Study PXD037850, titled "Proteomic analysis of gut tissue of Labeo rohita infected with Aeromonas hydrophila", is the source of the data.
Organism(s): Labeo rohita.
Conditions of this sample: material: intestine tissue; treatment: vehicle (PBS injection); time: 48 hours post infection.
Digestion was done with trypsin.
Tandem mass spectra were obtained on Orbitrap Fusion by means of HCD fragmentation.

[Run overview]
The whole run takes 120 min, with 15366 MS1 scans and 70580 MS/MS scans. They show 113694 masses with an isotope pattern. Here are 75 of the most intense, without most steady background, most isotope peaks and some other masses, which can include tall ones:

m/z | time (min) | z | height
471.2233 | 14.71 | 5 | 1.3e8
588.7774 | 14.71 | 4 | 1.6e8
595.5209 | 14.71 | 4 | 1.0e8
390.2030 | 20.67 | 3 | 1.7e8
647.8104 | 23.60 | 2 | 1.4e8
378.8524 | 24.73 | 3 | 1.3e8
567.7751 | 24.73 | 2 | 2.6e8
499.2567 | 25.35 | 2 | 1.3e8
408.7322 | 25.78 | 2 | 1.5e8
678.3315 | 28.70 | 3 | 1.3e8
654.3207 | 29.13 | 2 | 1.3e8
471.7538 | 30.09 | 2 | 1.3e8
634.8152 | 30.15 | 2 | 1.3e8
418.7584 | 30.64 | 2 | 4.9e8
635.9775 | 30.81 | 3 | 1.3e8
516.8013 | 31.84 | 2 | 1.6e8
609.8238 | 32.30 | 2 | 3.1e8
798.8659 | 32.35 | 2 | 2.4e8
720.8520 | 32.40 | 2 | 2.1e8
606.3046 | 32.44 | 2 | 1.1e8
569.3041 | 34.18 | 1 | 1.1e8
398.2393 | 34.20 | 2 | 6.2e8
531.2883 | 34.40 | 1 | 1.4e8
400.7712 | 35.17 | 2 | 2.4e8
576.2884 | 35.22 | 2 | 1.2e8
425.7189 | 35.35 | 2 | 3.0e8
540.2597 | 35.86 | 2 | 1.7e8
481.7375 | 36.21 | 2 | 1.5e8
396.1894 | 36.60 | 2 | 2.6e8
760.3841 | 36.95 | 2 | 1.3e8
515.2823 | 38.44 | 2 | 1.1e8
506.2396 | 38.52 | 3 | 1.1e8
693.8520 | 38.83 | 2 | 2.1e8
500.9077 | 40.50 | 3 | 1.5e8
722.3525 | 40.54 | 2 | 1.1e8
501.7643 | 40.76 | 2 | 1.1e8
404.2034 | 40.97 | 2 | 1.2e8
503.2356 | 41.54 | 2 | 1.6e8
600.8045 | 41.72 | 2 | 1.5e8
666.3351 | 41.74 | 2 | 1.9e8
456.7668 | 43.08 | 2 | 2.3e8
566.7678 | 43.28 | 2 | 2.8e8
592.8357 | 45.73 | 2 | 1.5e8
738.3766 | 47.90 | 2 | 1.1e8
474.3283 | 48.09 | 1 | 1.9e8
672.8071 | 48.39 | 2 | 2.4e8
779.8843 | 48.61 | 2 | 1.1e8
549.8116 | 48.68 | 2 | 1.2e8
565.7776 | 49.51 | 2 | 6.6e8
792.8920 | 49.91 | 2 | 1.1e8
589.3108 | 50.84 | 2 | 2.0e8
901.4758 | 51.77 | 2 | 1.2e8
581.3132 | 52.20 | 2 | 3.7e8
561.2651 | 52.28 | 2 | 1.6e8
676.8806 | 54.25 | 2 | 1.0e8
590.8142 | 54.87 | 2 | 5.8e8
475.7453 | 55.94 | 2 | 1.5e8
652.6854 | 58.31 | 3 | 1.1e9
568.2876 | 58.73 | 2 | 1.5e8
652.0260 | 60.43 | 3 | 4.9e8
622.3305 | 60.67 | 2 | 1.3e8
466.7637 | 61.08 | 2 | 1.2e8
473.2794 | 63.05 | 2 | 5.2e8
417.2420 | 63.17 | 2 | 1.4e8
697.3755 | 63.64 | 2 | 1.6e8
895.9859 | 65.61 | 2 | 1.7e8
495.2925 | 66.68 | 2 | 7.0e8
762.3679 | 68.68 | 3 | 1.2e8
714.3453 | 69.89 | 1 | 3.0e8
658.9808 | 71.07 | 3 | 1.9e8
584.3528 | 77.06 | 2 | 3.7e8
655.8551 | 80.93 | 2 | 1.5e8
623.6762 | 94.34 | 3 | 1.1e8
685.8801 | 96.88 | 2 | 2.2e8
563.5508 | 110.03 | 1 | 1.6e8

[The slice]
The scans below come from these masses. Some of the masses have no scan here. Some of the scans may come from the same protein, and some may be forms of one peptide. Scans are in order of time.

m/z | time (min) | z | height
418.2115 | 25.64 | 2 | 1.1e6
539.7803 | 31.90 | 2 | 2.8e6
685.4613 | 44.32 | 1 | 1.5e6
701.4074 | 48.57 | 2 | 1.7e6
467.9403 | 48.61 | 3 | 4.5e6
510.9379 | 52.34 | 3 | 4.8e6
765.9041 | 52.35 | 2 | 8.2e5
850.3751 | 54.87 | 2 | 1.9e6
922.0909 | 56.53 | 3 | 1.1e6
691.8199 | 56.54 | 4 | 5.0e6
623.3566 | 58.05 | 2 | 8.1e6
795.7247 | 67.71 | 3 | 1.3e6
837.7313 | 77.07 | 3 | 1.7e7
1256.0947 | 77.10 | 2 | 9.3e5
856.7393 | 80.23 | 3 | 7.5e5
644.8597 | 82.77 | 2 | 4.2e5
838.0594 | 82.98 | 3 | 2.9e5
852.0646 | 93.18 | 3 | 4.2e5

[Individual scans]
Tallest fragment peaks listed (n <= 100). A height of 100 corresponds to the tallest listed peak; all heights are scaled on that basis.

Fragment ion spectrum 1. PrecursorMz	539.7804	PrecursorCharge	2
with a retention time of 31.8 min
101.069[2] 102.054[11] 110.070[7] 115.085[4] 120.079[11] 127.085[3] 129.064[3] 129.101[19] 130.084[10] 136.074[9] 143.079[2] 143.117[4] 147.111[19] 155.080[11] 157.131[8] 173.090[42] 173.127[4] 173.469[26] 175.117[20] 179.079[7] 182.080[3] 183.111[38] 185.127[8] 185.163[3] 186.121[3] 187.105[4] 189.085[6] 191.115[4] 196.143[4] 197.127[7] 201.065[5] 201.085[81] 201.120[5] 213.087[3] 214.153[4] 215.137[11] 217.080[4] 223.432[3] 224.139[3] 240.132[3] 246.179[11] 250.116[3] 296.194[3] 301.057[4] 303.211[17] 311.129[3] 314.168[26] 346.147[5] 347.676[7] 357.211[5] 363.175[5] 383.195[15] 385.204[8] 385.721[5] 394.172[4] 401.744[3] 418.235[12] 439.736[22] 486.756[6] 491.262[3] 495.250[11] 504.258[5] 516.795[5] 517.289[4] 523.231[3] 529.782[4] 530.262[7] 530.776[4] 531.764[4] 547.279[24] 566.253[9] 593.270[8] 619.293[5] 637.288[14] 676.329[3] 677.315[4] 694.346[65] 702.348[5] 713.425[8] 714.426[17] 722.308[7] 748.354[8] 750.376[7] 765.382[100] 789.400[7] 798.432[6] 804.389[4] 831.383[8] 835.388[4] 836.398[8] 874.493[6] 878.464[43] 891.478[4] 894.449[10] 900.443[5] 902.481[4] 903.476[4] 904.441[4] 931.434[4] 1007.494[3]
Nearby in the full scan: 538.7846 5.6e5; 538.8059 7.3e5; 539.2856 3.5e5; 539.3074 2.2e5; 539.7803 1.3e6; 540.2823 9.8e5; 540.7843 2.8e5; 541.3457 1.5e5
Best hit: AEIAFEDRK
ID confidence: 0.99
Protein: Filamin-A-like isoform X2 (ROHU_022969, A0A498MUQ8)
Ion assignments: 102.054 = immonium E, 120.079 = immonium F, 129.101 = y(1)-18, 130.084 = y(1)-17, 147.111 = y(1), 157.131 = IA-28 internal, 173.090 = a(2), 185.127 = IA internal, 201.085 = b(2), 303.211 = y(2), 314.168 = b(3), 347.676 = y(5)^2+, 357.211 = a(4), 383.195 = y(6)^2+, 385.204 = b(4), 418.235 = y(3), 439.736 = y(7)^2+, 495.250 = y(8)-18^2+, 504.258 = y(8)^2+, 547.279 = y(4), 676.329 = y(5)-18, 677.315 = y(5)-17, 694.346 = y(5), 748.354 = y(6)-17, 765.382 = y(6), 878.464 = y(7)

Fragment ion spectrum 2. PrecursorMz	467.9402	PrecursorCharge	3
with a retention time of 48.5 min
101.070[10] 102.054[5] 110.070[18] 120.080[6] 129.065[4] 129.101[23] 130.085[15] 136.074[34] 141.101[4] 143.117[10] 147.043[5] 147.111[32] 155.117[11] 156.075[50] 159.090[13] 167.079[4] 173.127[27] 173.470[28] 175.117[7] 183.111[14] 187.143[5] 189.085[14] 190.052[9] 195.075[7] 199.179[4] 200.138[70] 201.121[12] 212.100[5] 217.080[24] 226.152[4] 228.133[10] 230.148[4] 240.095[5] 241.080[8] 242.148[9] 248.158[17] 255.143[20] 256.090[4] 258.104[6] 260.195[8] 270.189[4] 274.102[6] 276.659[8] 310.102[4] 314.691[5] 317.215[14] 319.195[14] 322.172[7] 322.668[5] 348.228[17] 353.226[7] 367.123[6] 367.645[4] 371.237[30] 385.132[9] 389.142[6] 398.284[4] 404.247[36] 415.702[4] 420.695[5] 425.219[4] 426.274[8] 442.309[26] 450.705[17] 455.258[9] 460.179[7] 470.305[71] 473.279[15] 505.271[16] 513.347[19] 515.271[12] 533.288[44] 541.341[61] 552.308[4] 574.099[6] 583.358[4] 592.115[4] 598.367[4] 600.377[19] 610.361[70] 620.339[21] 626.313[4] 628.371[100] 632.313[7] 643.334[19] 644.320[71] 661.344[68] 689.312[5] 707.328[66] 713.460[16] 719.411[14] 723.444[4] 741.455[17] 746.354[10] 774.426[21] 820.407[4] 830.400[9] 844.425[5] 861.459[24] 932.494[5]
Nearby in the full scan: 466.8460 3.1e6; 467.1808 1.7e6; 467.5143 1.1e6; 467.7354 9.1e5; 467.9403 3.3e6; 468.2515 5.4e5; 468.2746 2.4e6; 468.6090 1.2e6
Best hit: RLTVASLQESGLK
ID confidence: 0.99
Protein: Filamin-A-like isoform X2 (ROHU_022969, A0A498MUQ8)
Ion assignments: 101.070 = immonium Q, 102.054 = immonium E, 129.101 = y(1)-18, 130.085 = y(1)-17, 147.111 = y(1), 173.127 = TV-28 internal, 183.111 = TV-18 internal, 189.085 = ES-28 internal, 201.121 = TV internal, 217.080 = ES internal, 240.095 = QE-18 internal, 242.148 = LQ internal, 256.090 = ESG-18 internal, 258.104 = QE internal, 260.195 = y(2), 270.189 = b(2), 274.102 = ESG internal, 314.691 = b(6)^2+, 317.215 = y(3), 322.172 = y(6)-18^2+, 353.226 = b(3)-18, 371.237 = b(3), 404.247 = y(4), 442.309 = a(4), 470.305 = b(4), 513.347 = a(5), 533.288 = y(5), 541.341 = b(5), 600.377 = a(6), 610.361 = b(6)-18, 628.371 = b(6), 643.334 = y(6)-18, 644.320 = y(6)-17, 661.344 = y(6), 713.460 = a(7), 723.444 = b(7)-18, 741.455 = b(7), 774.426 = y(7), 844.425 = y(8)-17, 861.459 = y(8), 932.494 = y(9)
Looks chimeric with: NLSDWATK [z=2] - 228.133 = b(2), 248.158 = y(2), 319.195 = y(3), 505.271 = y(4), 707.328 = y(6), 820.407 = y(7)

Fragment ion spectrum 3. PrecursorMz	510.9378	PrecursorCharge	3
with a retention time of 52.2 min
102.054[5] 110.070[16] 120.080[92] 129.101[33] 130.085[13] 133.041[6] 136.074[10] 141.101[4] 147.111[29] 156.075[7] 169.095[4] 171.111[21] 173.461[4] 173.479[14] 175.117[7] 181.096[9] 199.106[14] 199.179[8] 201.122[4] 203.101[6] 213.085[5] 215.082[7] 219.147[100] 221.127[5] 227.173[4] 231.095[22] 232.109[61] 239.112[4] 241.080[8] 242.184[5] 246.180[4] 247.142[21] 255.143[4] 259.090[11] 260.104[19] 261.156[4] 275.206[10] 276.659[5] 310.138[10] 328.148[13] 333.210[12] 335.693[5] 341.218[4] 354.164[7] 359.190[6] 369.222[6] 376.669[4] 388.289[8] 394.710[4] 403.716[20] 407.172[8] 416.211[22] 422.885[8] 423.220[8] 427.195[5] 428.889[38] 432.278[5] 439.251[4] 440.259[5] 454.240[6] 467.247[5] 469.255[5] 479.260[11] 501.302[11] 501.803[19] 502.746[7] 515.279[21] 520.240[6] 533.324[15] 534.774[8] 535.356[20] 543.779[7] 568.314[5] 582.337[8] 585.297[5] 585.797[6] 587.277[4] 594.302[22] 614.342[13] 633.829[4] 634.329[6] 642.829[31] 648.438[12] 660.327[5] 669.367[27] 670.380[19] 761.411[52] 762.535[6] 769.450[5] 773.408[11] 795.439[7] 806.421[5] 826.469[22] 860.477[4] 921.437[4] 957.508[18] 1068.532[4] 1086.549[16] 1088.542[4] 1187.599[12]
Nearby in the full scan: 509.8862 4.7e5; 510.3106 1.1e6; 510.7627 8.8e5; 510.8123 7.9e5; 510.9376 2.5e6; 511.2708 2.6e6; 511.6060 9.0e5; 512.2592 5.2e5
Best hit: FVPTEMGVHTVSVK
ID confidence: 0.99
Protein: Filamin-A-like isoform X2 (ROHU_022969, A0A498MUQ8)
Ion assignments: 102.054 = immonium E, 110.070 = immonium H, 120.080 = immonium F, 129.101 = y(1)-18, 130.085 = y(1)-17, 147.111 = y(1), 219.147 = a(2), 246.180 = y(2), 247.142 = b(2), 310.138 = PTE-18 internal, 328.148 = PTE internal, 333.210 = y(3), 335.693 = y(6)^2+, 428.889 = y(12)^3+, 432.278 = y(4), 479.260 = y(9)^2+, 533.324 = y(5), 534.774 = y(10)-18^2+, 543.779 = y(10)^2+, 585.297 = y(11)-18^2+, 585.797 = y(11)-18^2+ isotope, 594.302 = y(11)^2+, 633.829 = y(12)-18^2+, 642.829 = y(12)^2+, 670.380 = y(6), 769.450 = y(7), 826.469 = y(8), 957.508 = y(9), 1068.532 = y(10)-18, 1086.549 = y(10), 1187.599 = y(11)
Looks chimeric with: LLNIQAPPR [z=2] - 175.117 = y(1), 227.173 = b(2), 369.222 = y(3), 440.259 = y(4), 568.314 = y(5), 795.439 = y(7)

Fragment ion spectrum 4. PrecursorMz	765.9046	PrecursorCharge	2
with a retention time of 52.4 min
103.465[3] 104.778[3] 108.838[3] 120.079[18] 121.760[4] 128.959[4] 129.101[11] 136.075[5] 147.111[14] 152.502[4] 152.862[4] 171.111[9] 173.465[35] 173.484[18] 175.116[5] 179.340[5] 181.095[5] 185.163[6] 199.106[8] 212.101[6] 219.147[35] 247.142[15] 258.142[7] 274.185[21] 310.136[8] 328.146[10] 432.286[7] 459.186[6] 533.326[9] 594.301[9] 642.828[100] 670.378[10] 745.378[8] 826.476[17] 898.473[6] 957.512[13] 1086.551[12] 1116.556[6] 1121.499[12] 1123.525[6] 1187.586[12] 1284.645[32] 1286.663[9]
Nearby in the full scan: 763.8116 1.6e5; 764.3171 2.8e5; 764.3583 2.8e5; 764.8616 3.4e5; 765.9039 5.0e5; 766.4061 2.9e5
The same neutral mass as scan 3, at another charge and at about the same time. Recurring here: that scan's y(5), y(6), y(8), y(9), y(10), y(11), y(11)^2+ and y(12)^2+.
Best hit: FVPTEMGVHTVSVK
ID confidence: 0.99
Protein: Filamin-A-like isoform X2 (ROHU_022969, A0A498MUQ8)
Ion assignments: 120.079 = immonium F, 129.101 = y(1)-18, 147.111 = y(1), 171.111 = PT-28 internal, 181.095 = PT-18 internal, 199.106 = PT internal, 219.147 = a(2), 247.142 = b(2), 310.136 = PTE-18 internal, 328.146 = PTE internal, 432.286 = y(4), 459.186 = PTEM internal, 533.326 = y(5), 594.301 = y(11)^2+, 642.828 = y(12)^2+, 670.378 = y(6), 826.476 = y(8), 957.512 = y(9), 1086.551 = y(10), 1187.586 = y(11), 1284.645 = y(12)

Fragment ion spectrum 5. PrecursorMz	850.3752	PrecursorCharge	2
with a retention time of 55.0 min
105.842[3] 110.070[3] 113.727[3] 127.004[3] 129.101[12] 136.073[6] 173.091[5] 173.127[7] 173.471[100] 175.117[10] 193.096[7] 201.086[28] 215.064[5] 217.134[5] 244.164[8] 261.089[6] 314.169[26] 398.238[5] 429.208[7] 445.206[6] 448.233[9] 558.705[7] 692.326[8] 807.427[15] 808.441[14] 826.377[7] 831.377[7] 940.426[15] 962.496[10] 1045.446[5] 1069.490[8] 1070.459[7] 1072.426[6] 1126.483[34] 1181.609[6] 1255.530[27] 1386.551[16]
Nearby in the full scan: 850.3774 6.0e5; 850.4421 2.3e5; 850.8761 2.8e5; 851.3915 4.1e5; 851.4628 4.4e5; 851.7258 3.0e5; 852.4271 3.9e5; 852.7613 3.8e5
Best hit: AEIMEGENNTYC[Carbamidomethyl]IR
ID confidence: 0.99
Protein: Filamin-A-like isoform X2 (ROHU_022969, A0A498MUQ8)
Ion assignments: 136.073 = immonium Y, 173.091 = a(2), 175.117 = y(1), 201.086 = b(2), 261.089 = ME internal, 314.169 = b(3), 445.206 = b(4), 448.233 = y(3), 826.377 = y(6), 940.426 = y(7), 1072.426 = b(10)-17, 1126.483 = y(9), 1255.530 = y(10), 1386.551 = y(11)

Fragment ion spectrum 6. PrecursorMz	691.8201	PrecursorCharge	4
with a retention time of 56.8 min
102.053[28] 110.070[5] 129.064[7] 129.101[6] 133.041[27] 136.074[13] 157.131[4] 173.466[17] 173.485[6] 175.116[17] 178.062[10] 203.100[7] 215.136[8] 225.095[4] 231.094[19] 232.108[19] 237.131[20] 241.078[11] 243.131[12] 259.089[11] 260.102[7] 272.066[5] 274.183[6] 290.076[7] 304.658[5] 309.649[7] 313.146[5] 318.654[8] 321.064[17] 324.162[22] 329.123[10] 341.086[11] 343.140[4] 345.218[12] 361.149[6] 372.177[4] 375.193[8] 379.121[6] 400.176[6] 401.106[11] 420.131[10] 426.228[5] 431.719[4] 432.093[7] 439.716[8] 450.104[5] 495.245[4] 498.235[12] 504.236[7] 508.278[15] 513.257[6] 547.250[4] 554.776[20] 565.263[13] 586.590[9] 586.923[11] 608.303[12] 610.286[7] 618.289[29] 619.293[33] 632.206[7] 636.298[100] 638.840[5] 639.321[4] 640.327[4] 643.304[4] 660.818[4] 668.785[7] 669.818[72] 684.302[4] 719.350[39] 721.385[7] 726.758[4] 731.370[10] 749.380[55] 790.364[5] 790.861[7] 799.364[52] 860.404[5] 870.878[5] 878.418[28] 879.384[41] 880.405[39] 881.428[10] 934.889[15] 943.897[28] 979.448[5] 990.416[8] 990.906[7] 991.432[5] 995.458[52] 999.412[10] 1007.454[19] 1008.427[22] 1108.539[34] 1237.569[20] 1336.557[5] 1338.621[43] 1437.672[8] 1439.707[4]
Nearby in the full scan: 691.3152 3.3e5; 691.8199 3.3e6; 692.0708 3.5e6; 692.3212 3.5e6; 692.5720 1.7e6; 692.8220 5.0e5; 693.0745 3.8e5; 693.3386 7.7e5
Best hit: VHSPSGALEEC[Carbamidomethyl]C[Carbamidomethyl]VTEIDEDKYAVR
ID confidence: 0.99
Protein: Filamin-A-like isoform X2 (ROHU_022969, A0A498MUQ8)
Ion assignments: 102.053 = immonium E, 110.070 = immonium H, 133.041 = immonium C(cam), 136.074 = immonium Y, 175.116 = y(1), 237.131 = b(2), 274.183 = y(2), 309.649 = b(7)-18^2+, 313.146 = PSGA internal, 318.654 = b(7)^2+, 324.162 = b(3), 343.140 = C[Carbamidomethyl]VT-18 internal, 345.218 = y(3), 361.149 = C[Carbamidomethyl]VT internal, 375.193 = b(8)^2+, 420.131 = C[Carbamidomethyl]C[Carbamidomethyl]V internal, 426.228 = PSGAL internal, 431.719 = y(7)-18^2+, 432.093 = EC[Carbamidomethyl]C[Carbamidomethyl]-18 internal, 439.716 = b(9)^2+, 450.104 = EC[Carbamidomethyl]C[Carbamidomethyl] internal, 498.235 = y(8)^2+, 504.236 = b(10)^2+, 508.278 = y(4), 547.250 = b(6)-18, 554.776 = y(9)^2+, 565.263 = b(6), 586.590 = y(14)^3+, 586.923 = y(14)^3+ isotope, 608.303 = a(7), 610.286 = y(10)-18^2+, 618.289 = b(7)-18, 619.293 = y(10)^2+, 636.298 = b(7), 660.818 = y(11)-18^2+, 669.818 = y(11)^2+, 719.350 = y(12)^2+, 721.385 = a(8), 731.370 = b(8)-18, 749.380 = b(8), 790.364 = y(13)-18^2+, 790.861 = y(13)-17^2+, 799.364 = y(13)^2+, 860.404 = b(9)-18, 870.878 = y(14)-17^2+, 878.418 = b(9), 879.384 = y(14)^2+, 934.889 = y(15)-18^2+, 943.897 = y(15)^2+, 995.458 = y(8), 999.412 = y(16)-18^2+, 1007.454 = b(10), 1008.427 = y(16)^2+, 1108.539 = y(9), 1338.621 = y(11)

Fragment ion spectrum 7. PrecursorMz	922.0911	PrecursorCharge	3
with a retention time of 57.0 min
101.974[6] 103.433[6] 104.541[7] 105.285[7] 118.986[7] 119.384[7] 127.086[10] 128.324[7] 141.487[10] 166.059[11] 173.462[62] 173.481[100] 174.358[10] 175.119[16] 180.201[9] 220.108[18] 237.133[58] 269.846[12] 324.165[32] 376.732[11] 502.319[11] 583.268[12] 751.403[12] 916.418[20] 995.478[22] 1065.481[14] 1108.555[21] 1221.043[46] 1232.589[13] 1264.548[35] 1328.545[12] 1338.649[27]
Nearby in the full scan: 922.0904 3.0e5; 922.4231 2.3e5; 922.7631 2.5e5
Same neutral mass as scan 6, in a different charge state and at about the same time. Recurring here: scan 6's b(2), b(3), y(1), y(8), y(9) and y(11).
Best hit: VHSPSGALEEC[Carbamidomethyl]C[Carbamidomethyl]VTEIDEDKYAVR
ID confidence: 0.90
Protein: Filamin-A-like isoform X2 (ROHU_022969, A0A498MUQ8)
Ion assignments: 175.119 = y(1), 237.133 = b(2), 324.165 = b(3), 751.403 = y(6), 916.418 = p-17^3+, 995.478 = y(8), 1108.555 = y(9), 1221.043 = y(21)^2+, 1264.548 = y(22)^2+, 1338.649 = y(11)

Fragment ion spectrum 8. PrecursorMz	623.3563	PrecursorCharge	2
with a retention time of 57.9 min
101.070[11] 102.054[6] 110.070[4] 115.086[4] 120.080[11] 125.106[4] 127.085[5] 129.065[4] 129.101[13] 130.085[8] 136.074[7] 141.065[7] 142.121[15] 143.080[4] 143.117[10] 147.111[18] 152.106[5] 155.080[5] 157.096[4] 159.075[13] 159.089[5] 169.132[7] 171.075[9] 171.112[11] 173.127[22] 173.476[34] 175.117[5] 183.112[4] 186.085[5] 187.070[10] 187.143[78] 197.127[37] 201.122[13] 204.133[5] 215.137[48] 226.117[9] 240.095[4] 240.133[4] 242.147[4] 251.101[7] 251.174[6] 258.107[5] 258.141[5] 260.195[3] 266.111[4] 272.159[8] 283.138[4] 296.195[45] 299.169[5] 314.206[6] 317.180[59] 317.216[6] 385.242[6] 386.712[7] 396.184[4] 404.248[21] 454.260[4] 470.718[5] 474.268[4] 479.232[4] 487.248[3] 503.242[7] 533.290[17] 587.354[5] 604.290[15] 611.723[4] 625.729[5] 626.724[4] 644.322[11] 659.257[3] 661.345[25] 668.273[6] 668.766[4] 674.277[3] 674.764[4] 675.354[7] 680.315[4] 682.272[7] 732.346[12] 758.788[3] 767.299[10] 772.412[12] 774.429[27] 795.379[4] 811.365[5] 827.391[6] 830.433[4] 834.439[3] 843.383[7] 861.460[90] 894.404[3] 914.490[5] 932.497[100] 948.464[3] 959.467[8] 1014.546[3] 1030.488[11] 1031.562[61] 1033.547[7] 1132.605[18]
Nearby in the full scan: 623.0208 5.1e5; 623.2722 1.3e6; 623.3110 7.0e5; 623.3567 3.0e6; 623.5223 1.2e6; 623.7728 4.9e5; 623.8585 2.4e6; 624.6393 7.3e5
Relative to scan 2, this peptide measures about 156.10 Da lighter. Recurring here: that scan's y(2), y(3), y(4), y(5), y(6), y(7), y(8) and y(9). Shifted by that mass: that scan's b(3) to 215.137 (b(2) here), b(4) to 314.206 (b(3) here), b(5) to 385.242 (b(4) here).
Best hit: LTVASLQESGLK
ID confidence: 0.99
Protein: Filamin-A-like isoform X2 (ROHU_022969, A0A498MUQ8)
Ion assignments: 101.070 = immonium Q, 102.054 = immonium E, 129.101 = y(1)-18, 130.085 = y(1)-17, 141.065 = AS-18 internal, 143.117 = VA-28 internal, 147.111 = y(1), 159.075 = AS internal, 171.112 = VA internal, 173.127 = TV-28 internal, 183.112 = TV-18 internal, 187.143 = a(2), 197.127 = b(2)-18, 201.122 = TV internal, 215.137 = b(2), 240.095 = QE-18 internal, 240.133 = VAS-18 internal, 242.147 = LQ internal, 258.107 = QE internal, 258.141 = VAS internal, 260.195 = y(2), 272.159 = TVA internal, 296.195 = b(3)-18, 314.206 = b(3), 317.216 = y(3), 385.242 = b(4), 404.248 = y(4), 454.260 = b(5)-18, 533.290 = y(5), 644.322 = y(6)-17, 661.345 = y(6), 774.429 = y(7), 861.460 = y(8), 914.490 = y(9)-18, 932.497 = y(9), 1014.546 = y(10)-17, 1031.562 = y(10), 1132.605 = y(11)

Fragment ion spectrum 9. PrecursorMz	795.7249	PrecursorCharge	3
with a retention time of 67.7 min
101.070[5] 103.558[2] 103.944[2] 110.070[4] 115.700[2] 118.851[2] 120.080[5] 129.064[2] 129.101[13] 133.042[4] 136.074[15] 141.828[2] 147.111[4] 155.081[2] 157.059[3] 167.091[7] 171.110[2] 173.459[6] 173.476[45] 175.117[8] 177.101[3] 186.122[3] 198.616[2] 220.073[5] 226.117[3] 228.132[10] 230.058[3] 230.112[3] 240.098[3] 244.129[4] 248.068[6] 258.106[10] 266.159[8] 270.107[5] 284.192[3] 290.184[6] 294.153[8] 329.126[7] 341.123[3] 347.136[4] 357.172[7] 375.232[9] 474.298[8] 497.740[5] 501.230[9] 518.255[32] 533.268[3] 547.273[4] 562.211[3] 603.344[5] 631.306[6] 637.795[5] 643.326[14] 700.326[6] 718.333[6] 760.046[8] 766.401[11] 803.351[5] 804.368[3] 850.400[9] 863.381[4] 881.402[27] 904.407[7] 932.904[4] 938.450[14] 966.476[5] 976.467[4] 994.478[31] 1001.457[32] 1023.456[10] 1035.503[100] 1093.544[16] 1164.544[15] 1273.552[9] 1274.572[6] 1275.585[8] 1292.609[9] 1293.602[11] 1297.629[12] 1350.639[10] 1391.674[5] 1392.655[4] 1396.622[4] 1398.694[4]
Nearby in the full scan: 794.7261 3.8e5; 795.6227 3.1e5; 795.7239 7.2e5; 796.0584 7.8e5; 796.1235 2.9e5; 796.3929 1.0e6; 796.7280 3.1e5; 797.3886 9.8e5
Best hit: KDGSSGVSYIVQEPGDYEVSIR
ID confidence: 0.99
Protein: Filamin-A-like isoform X2 (ROHU_022969, A0A498MUQ8)
Ion assignments: 101.070 = immonium Q, 136.074 = immonium Y, 155.081 = PG internal, 175.117 = y(1), 226.117 = b(2)-18, 228.132 = VQ internal, 244.129 = b(2), 258.106 = b(6)-17^2+, 270.107 = PGD internal, 357.172 = VQE internal, 375.232 = y(3), 474.298 = y(4), 497.740 = b(10)^2+, 518.255 = y(9)^2+, 547.273 = b(11)^2+, 562.211 = PGDYE internal, 603.344 = y(5), 631.306 = b(7), 637.795 = y(11)-18^2+, 700.326 = b(8)-18, 718.333 = b(8), 766.401 = y(6), 863.381 = b(9)-18, 881.402 = b(9), 938.450 = y(8), 966.476 = a(10), 976.467 = b(10)-18, 994.478 = b(10), 1035.503 = y(9), 1093.544 = b(11), 1164.544 = y(10), 1274.572 = y(11)-18, 1275.585 = y(11)-17, 1292.609 = y(11), 1293.602 = y(11) isotope, 1350.639 = b(13), 1391.674 = y(12)
Looks chimeric with: C[Carbamidomethyl]SVC[Carbamidomethyl]EAPSHAIAIHSQDLSIPTC[Carbamidomethyl]PQGWR [z=4] - 248.068 = b(2), 347.136 = b(3), 643.326 = y(5), 803.351 = y(6), 904.407 = y(7), 1001.457 = y(8), 1396.622 = b(13)

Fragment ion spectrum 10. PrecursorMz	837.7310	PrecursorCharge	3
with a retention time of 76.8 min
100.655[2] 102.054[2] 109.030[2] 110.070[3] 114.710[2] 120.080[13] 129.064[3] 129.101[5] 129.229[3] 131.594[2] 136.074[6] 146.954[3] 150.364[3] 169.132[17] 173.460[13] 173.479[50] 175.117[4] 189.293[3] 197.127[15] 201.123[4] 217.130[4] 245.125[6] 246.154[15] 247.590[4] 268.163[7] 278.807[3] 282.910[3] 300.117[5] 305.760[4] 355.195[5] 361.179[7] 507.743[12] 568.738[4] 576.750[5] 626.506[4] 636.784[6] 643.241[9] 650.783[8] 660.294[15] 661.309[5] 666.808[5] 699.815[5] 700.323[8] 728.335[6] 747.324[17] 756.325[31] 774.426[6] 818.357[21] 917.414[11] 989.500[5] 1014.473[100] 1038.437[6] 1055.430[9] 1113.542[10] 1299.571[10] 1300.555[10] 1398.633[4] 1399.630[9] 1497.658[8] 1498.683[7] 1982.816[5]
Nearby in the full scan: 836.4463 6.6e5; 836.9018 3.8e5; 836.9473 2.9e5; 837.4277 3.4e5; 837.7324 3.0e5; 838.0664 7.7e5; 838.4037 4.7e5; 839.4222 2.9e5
Best hit: FNDEHIPDSPFVVPVASPSDDAR
ID confidence: 0.99
Protein: Filamin-A-like isoform X2 (ROHU_022969, A0A498MUQ8)
Ion assignments: 102.054 = immonium E, 110.070 = immonium H, 120.080 = immonium F, 169.132 = VP-28 internal, 175.117 = y(1), 197.127 = VP internal, 217.130 = PF-28 internal, 245.125 = PF internal, 246.154 = y(2), 268.163 = PVA internal, 300.117 = PDS internal, 355.195 = PVAS internal, 361.179 = y(3), 507.743 = y(10)^2+, 576.750 = b(10)^2+, 643.241 = b(5), 660.294 = y(6), 699.815 = b(12)^2+, 700.323 = b(12)^2+ isotope, 728.335 = a(6), 747.324 = y(7), 756.325 = b(6), 818.357 = y(8), 917.414 = y(9), 1014.473 = y(10), 1055.430 = b(9), 1113.542 = y(11), 1299.571 = b(11), 1398.633 = b(12)

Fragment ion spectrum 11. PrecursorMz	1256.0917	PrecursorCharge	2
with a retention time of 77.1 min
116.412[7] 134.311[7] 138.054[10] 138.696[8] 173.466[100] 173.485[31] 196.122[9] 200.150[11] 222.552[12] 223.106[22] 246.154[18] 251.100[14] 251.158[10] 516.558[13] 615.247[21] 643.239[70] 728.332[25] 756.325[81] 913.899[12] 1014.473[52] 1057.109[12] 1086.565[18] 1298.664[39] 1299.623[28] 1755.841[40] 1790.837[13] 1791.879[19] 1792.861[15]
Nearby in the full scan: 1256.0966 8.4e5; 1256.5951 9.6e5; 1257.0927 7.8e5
Same neutral mass as scan 10, at another charge and at about the same time. The peaks in common include that scan's b(5), b(6), y(2) and y(10).
Best hit: FNDEHIPDSPFVVPVASPSDDAR
ID confidence: 0.60
Protein: Filamin-A-like isoform X2 (ROHU_022969, A0A498MUQ8), if the peptide is right
Ion assignments: 246.154 = y(2), 615.247 = a(5), 643.239 = b(5), 728.332 = a(6), 756.325 = b(6), 1014.473 = y(10), 1755.841 = y(17)

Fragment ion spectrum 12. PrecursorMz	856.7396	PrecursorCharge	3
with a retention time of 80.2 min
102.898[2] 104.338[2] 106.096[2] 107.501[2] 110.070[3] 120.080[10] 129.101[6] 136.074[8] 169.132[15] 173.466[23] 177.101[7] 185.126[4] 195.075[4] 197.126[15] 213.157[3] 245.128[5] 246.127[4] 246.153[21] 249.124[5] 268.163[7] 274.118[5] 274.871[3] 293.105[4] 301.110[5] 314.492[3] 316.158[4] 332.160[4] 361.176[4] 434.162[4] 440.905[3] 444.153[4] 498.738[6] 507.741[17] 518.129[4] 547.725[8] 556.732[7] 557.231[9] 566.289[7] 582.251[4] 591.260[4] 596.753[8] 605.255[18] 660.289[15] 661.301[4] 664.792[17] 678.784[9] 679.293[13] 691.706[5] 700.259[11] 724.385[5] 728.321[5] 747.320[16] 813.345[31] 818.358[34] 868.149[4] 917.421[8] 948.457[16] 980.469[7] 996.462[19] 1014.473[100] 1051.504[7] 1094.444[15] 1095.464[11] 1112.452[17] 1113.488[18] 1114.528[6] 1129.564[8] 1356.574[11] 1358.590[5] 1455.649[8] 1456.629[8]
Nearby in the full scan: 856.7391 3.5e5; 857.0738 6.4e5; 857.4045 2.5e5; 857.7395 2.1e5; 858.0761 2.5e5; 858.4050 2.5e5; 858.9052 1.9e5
Relative to scan 10, the neutral mass is about 57.03 Da heavier. Shared peaks include that scan's y(2), y(3), y(6), y(7), y(8), y(9), y(10) and y(10)^2+. Moved by the same mass, divided by the ion's charge: that scan's b(5) to 700.259, b(6) to 813.345, b(9) to 1112.452, b(10)^2+ to 605.255, b(11) to 1356.574.
Best hit: [Carbamidomethyl]-FNDEHIPDSPFVVPVASPSDDAR
ID confidence: 0.60
Alternatives: FND[Carbamidomethyl]EHIPDSPFVVPVASPSDDAR 0.05
The site of the modification is ambiguous.
Protein: Filamin-A-like isoform X2 (ROHU_022969, A0A498MUQ8), if the peptide is right
Ion assignments (best match): 110.070 = immonium H, 120.080 = immonium F, 169.132 = VP-28 internal, 177.101 = a(1), 197.126 = VP internal, 245.128 = PF internal, 246.153 = y(2), 268.163 = PVA internal, 361.176 = y(3), 434.162 = b(3), 498.738 = y(10)-18^2+, 507.741 = y(10)^2+, 547.725 = b(9)-18^2+, 556.732 = b(9)^2+, 557.231 = b(9)^2+ isotope, 605.255 = b(10)^2+, 660.289 = y(6), 678.784 = b(11)^2+, 700.259 = b(5), 728.321 = b(12)^2+, 747.320 = y(7), 813.345 = b(6), 818.358 = y(8), 917.421 = y(9), 996.462 = y(10)-18, 1014.473 = y(10), 1094.444 = b(9)-18, 1112.452 = b(9), 1356.574 = b(11), 1455.649 = b(12)

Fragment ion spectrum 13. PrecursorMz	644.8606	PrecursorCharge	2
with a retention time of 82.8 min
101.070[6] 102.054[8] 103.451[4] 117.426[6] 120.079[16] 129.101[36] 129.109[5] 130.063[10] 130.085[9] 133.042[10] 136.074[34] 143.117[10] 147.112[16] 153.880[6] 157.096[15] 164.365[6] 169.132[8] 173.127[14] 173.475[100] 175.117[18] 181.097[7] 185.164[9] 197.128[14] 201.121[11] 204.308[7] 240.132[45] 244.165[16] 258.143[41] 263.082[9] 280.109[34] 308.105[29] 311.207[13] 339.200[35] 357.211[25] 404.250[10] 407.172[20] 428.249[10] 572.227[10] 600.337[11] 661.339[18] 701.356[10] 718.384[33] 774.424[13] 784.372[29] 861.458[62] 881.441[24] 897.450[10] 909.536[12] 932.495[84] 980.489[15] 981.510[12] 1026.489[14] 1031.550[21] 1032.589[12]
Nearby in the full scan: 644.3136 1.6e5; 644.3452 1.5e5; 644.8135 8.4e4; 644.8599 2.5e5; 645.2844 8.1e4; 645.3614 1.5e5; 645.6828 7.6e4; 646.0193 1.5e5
Compared with scan 8, the neutral mass is about 43.01 Da heavier. Shared peaks include scan 8's y(1), y(4), y(6), y(7), y(8), y(9) and y(10). Shifted by that mass: scan 8's b(2) to 258.143, b(3) to 357.211, b(4) to 428.249.
Best hit: [Carbamyl]-LTVASLQESGLK
ID confidence: 0.85
Protein: Filamin-A-like isoform X2 (ROHU_022969, A0A498MUQ8)
Ion assignments: 101.070 = immonium Q, 102.054 = immonium E, 129.101 = a(1), 130.085 = y(1)-17, 147.112 = y(1), 157.096 = b(1), 240.132 = b(2)-18, 258.143 = b(2), 339.200 = b(3)-18, 357.211 = b(3), 404.250 = y(4), 428.249 = b(4), 661.339 = y(6), 774.424 = y(7), 861.458 = y(8), 932.495 = y(9), 1031.550 = y(10)

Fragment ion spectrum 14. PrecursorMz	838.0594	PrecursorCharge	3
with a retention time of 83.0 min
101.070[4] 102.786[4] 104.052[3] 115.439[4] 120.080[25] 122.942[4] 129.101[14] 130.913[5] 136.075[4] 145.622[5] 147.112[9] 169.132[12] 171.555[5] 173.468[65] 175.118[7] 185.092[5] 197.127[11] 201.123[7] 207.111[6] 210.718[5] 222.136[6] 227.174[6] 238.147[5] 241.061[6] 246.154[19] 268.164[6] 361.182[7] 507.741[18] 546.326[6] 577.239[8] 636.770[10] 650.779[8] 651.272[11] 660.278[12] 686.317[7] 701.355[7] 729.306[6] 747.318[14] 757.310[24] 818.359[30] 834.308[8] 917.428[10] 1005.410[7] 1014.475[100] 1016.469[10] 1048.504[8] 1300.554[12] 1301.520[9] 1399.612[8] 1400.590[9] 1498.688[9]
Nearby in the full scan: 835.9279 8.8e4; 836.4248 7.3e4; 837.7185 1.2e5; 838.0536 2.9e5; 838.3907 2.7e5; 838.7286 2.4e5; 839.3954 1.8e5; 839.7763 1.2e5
Relative to scan 10, the neutral mass is about 0.99 Da heavier. The peaks in common include that scan's y(2), y(3), y(6), y(7), y(8), y(9), y(10) and y(10)^2+. Shifted by that mass, divided by the ion's charge: that scan's b(6) to 757.310, b(10)^2+ to 577.239, b(11) to 1300.554, b(12) to 1399.612.
Best hit: FN[Deamidated]DEHIPDSPFVVPVASPSDDAR
ID confidence: 0.95
Protein: Filamin-A-like isoform X2 (ROHU_022969, A0A498MUQ8)
Ion assignments: 120.080 = immonium F, 169.132 = VP-28 internal, 175.118 = y(1), 185.092 = SP internal, 197.127 = VP internal, 246.154 = y(2), 268.164 = PVA internal, 361.182 = y(3), 507.741 = y(10)^2+, 577.239 = b(10)^2+, 650.779 = b(11)^2+, 660.278 = y(6), 729.306 = y(7)-18, 747.318 = y(7), 757.310 = b(6), 818.359 = y(8), 917.428 = y(9), 1014.475 = y(10), 1300.554 = b(11), 1399.612 = b(12), 1498.688 = b(13)

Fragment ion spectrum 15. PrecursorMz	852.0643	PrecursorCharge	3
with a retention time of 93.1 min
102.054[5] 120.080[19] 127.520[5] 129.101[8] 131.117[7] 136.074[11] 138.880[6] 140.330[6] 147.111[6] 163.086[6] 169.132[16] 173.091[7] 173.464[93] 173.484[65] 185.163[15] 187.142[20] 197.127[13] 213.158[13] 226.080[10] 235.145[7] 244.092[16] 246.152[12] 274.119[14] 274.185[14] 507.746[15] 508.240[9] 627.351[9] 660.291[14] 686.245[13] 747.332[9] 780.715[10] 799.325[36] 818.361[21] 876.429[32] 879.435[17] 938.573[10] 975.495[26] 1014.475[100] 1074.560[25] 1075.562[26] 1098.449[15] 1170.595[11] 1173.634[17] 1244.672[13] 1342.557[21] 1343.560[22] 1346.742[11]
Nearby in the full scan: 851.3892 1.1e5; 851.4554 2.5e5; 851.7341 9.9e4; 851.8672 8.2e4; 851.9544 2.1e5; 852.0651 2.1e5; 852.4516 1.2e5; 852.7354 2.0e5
Best hit: [Carbamyl]-FNDEHIPDSPFVVPVASPSDDAR
ID confidence: 0.35
Protein: Filamin-A-like isoform X2 (ROHU_022969, A0A498MUQ8), if the peptide is right
Ion assignments: 102.054 = immonium E, 120.080 = immonium F, 163.086 = a(1), 246.152 = y(2), 507.746 = y(10)^2+, 660.291 = y(6), 686.245 = b(5), 747.332 = y(7), 799.325 = b(6), 818.361 = y(8), 1014.475 = y(10), 1098.449 = b(9), 1342.557 = b(11), 1343.560 = b(11) isotope

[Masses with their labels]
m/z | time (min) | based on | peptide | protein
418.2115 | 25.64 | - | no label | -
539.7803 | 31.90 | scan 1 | AEIAFEDRK | Filamin-A-like isoform X2 (A0A498MUQ8)
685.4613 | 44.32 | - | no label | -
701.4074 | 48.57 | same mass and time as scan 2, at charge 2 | RLTVASLQESGLK | Filamin-A-like isoform X2 (A0A498MUQ8)
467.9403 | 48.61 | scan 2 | RLTVASLQESGLK | Filamin-A-like isoform X2 (A0A498MUQ8)
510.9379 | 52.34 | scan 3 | FVPTEMGVHTVSVK | Filamin-A-like isoform X2 (A0A498MUQ8)
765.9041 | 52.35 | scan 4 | FVPTEMGVHTVSVK | Filamin-A-like isoform X2 (A0A498MUQ8)
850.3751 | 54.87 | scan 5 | AEIMEGENNTYC[Carbamidomethyl]IR | Filamin-A-like isoform X2 (A0A498MUQ8)
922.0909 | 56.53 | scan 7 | VHSPSGALEEC[Carbamidomethyl]C[Carbamidomethyl]VTEIDEDKYAVR | Filamin-A-like isoform X2 (A0A498MUQ8)
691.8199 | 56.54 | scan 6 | VHSPSGALEEC[Carbamidomethyl]C[Carbamidomethyl]VTEIDEDKYAVR | Filamin-A-like isoform X2 (A0A498MUQ8)
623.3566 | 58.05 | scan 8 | LTVASLQESGLK | Filamin-A-like isoform X2 (A0A498MUQ8)
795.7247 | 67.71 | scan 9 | KDGSSGVSYIVQEPGDYEVSIR | Filamin-A-like isoform X2 (A0A498MUQ8)
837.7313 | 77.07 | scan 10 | FNDEHIPDSPFVVPVASPSDDAR | Filamin-A-like isoform X2 (A0A498MUQ8)
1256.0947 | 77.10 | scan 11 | FNDEHIPDSPFVVPVASPSDDAR (uncertain) | Filamin-A-like isoform X2 (A0A498MUQ8), if the peptide is right
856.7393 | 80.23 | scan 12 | [Carbamidomethyl]-FNDEHIPDSPFVVPVASPSDDAR (uncertain) | Filamin-A-like isoform X2 (A0A498MUQ8), if the peptide is right
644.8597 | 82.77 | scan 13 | [Carbamyl]-LTVASLQESGLK | Filamin-A-like isoform X2 (A0A498MUQ8)
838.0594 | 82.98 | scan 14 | FN[Deamidated]DEHIPDSPFVVPVASPSDDAR | Filamin-A-like isoform X2 (A0A498MUQ8)
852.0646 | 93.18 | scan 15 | [Carbamyl]-FNDEHIPDSPFVVPVASPSDDAR (only a guess) | Filamin-A-like isoform X2 (A0A498MUQ8), if the peptide is right

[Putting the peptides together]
- Scans 1, 2, 3, 4, 5, 6, 7, 8, 9, 10, 13 and 14: 8 peptides of Filamin-A-like isoform X2 (ROHU_022969, A0A498MUQ8). These scans cover residues 2029-2056, 2122-2187 and 2209-2232 of its 2487 residues. Scans 11, 12 and 15 may belong here too.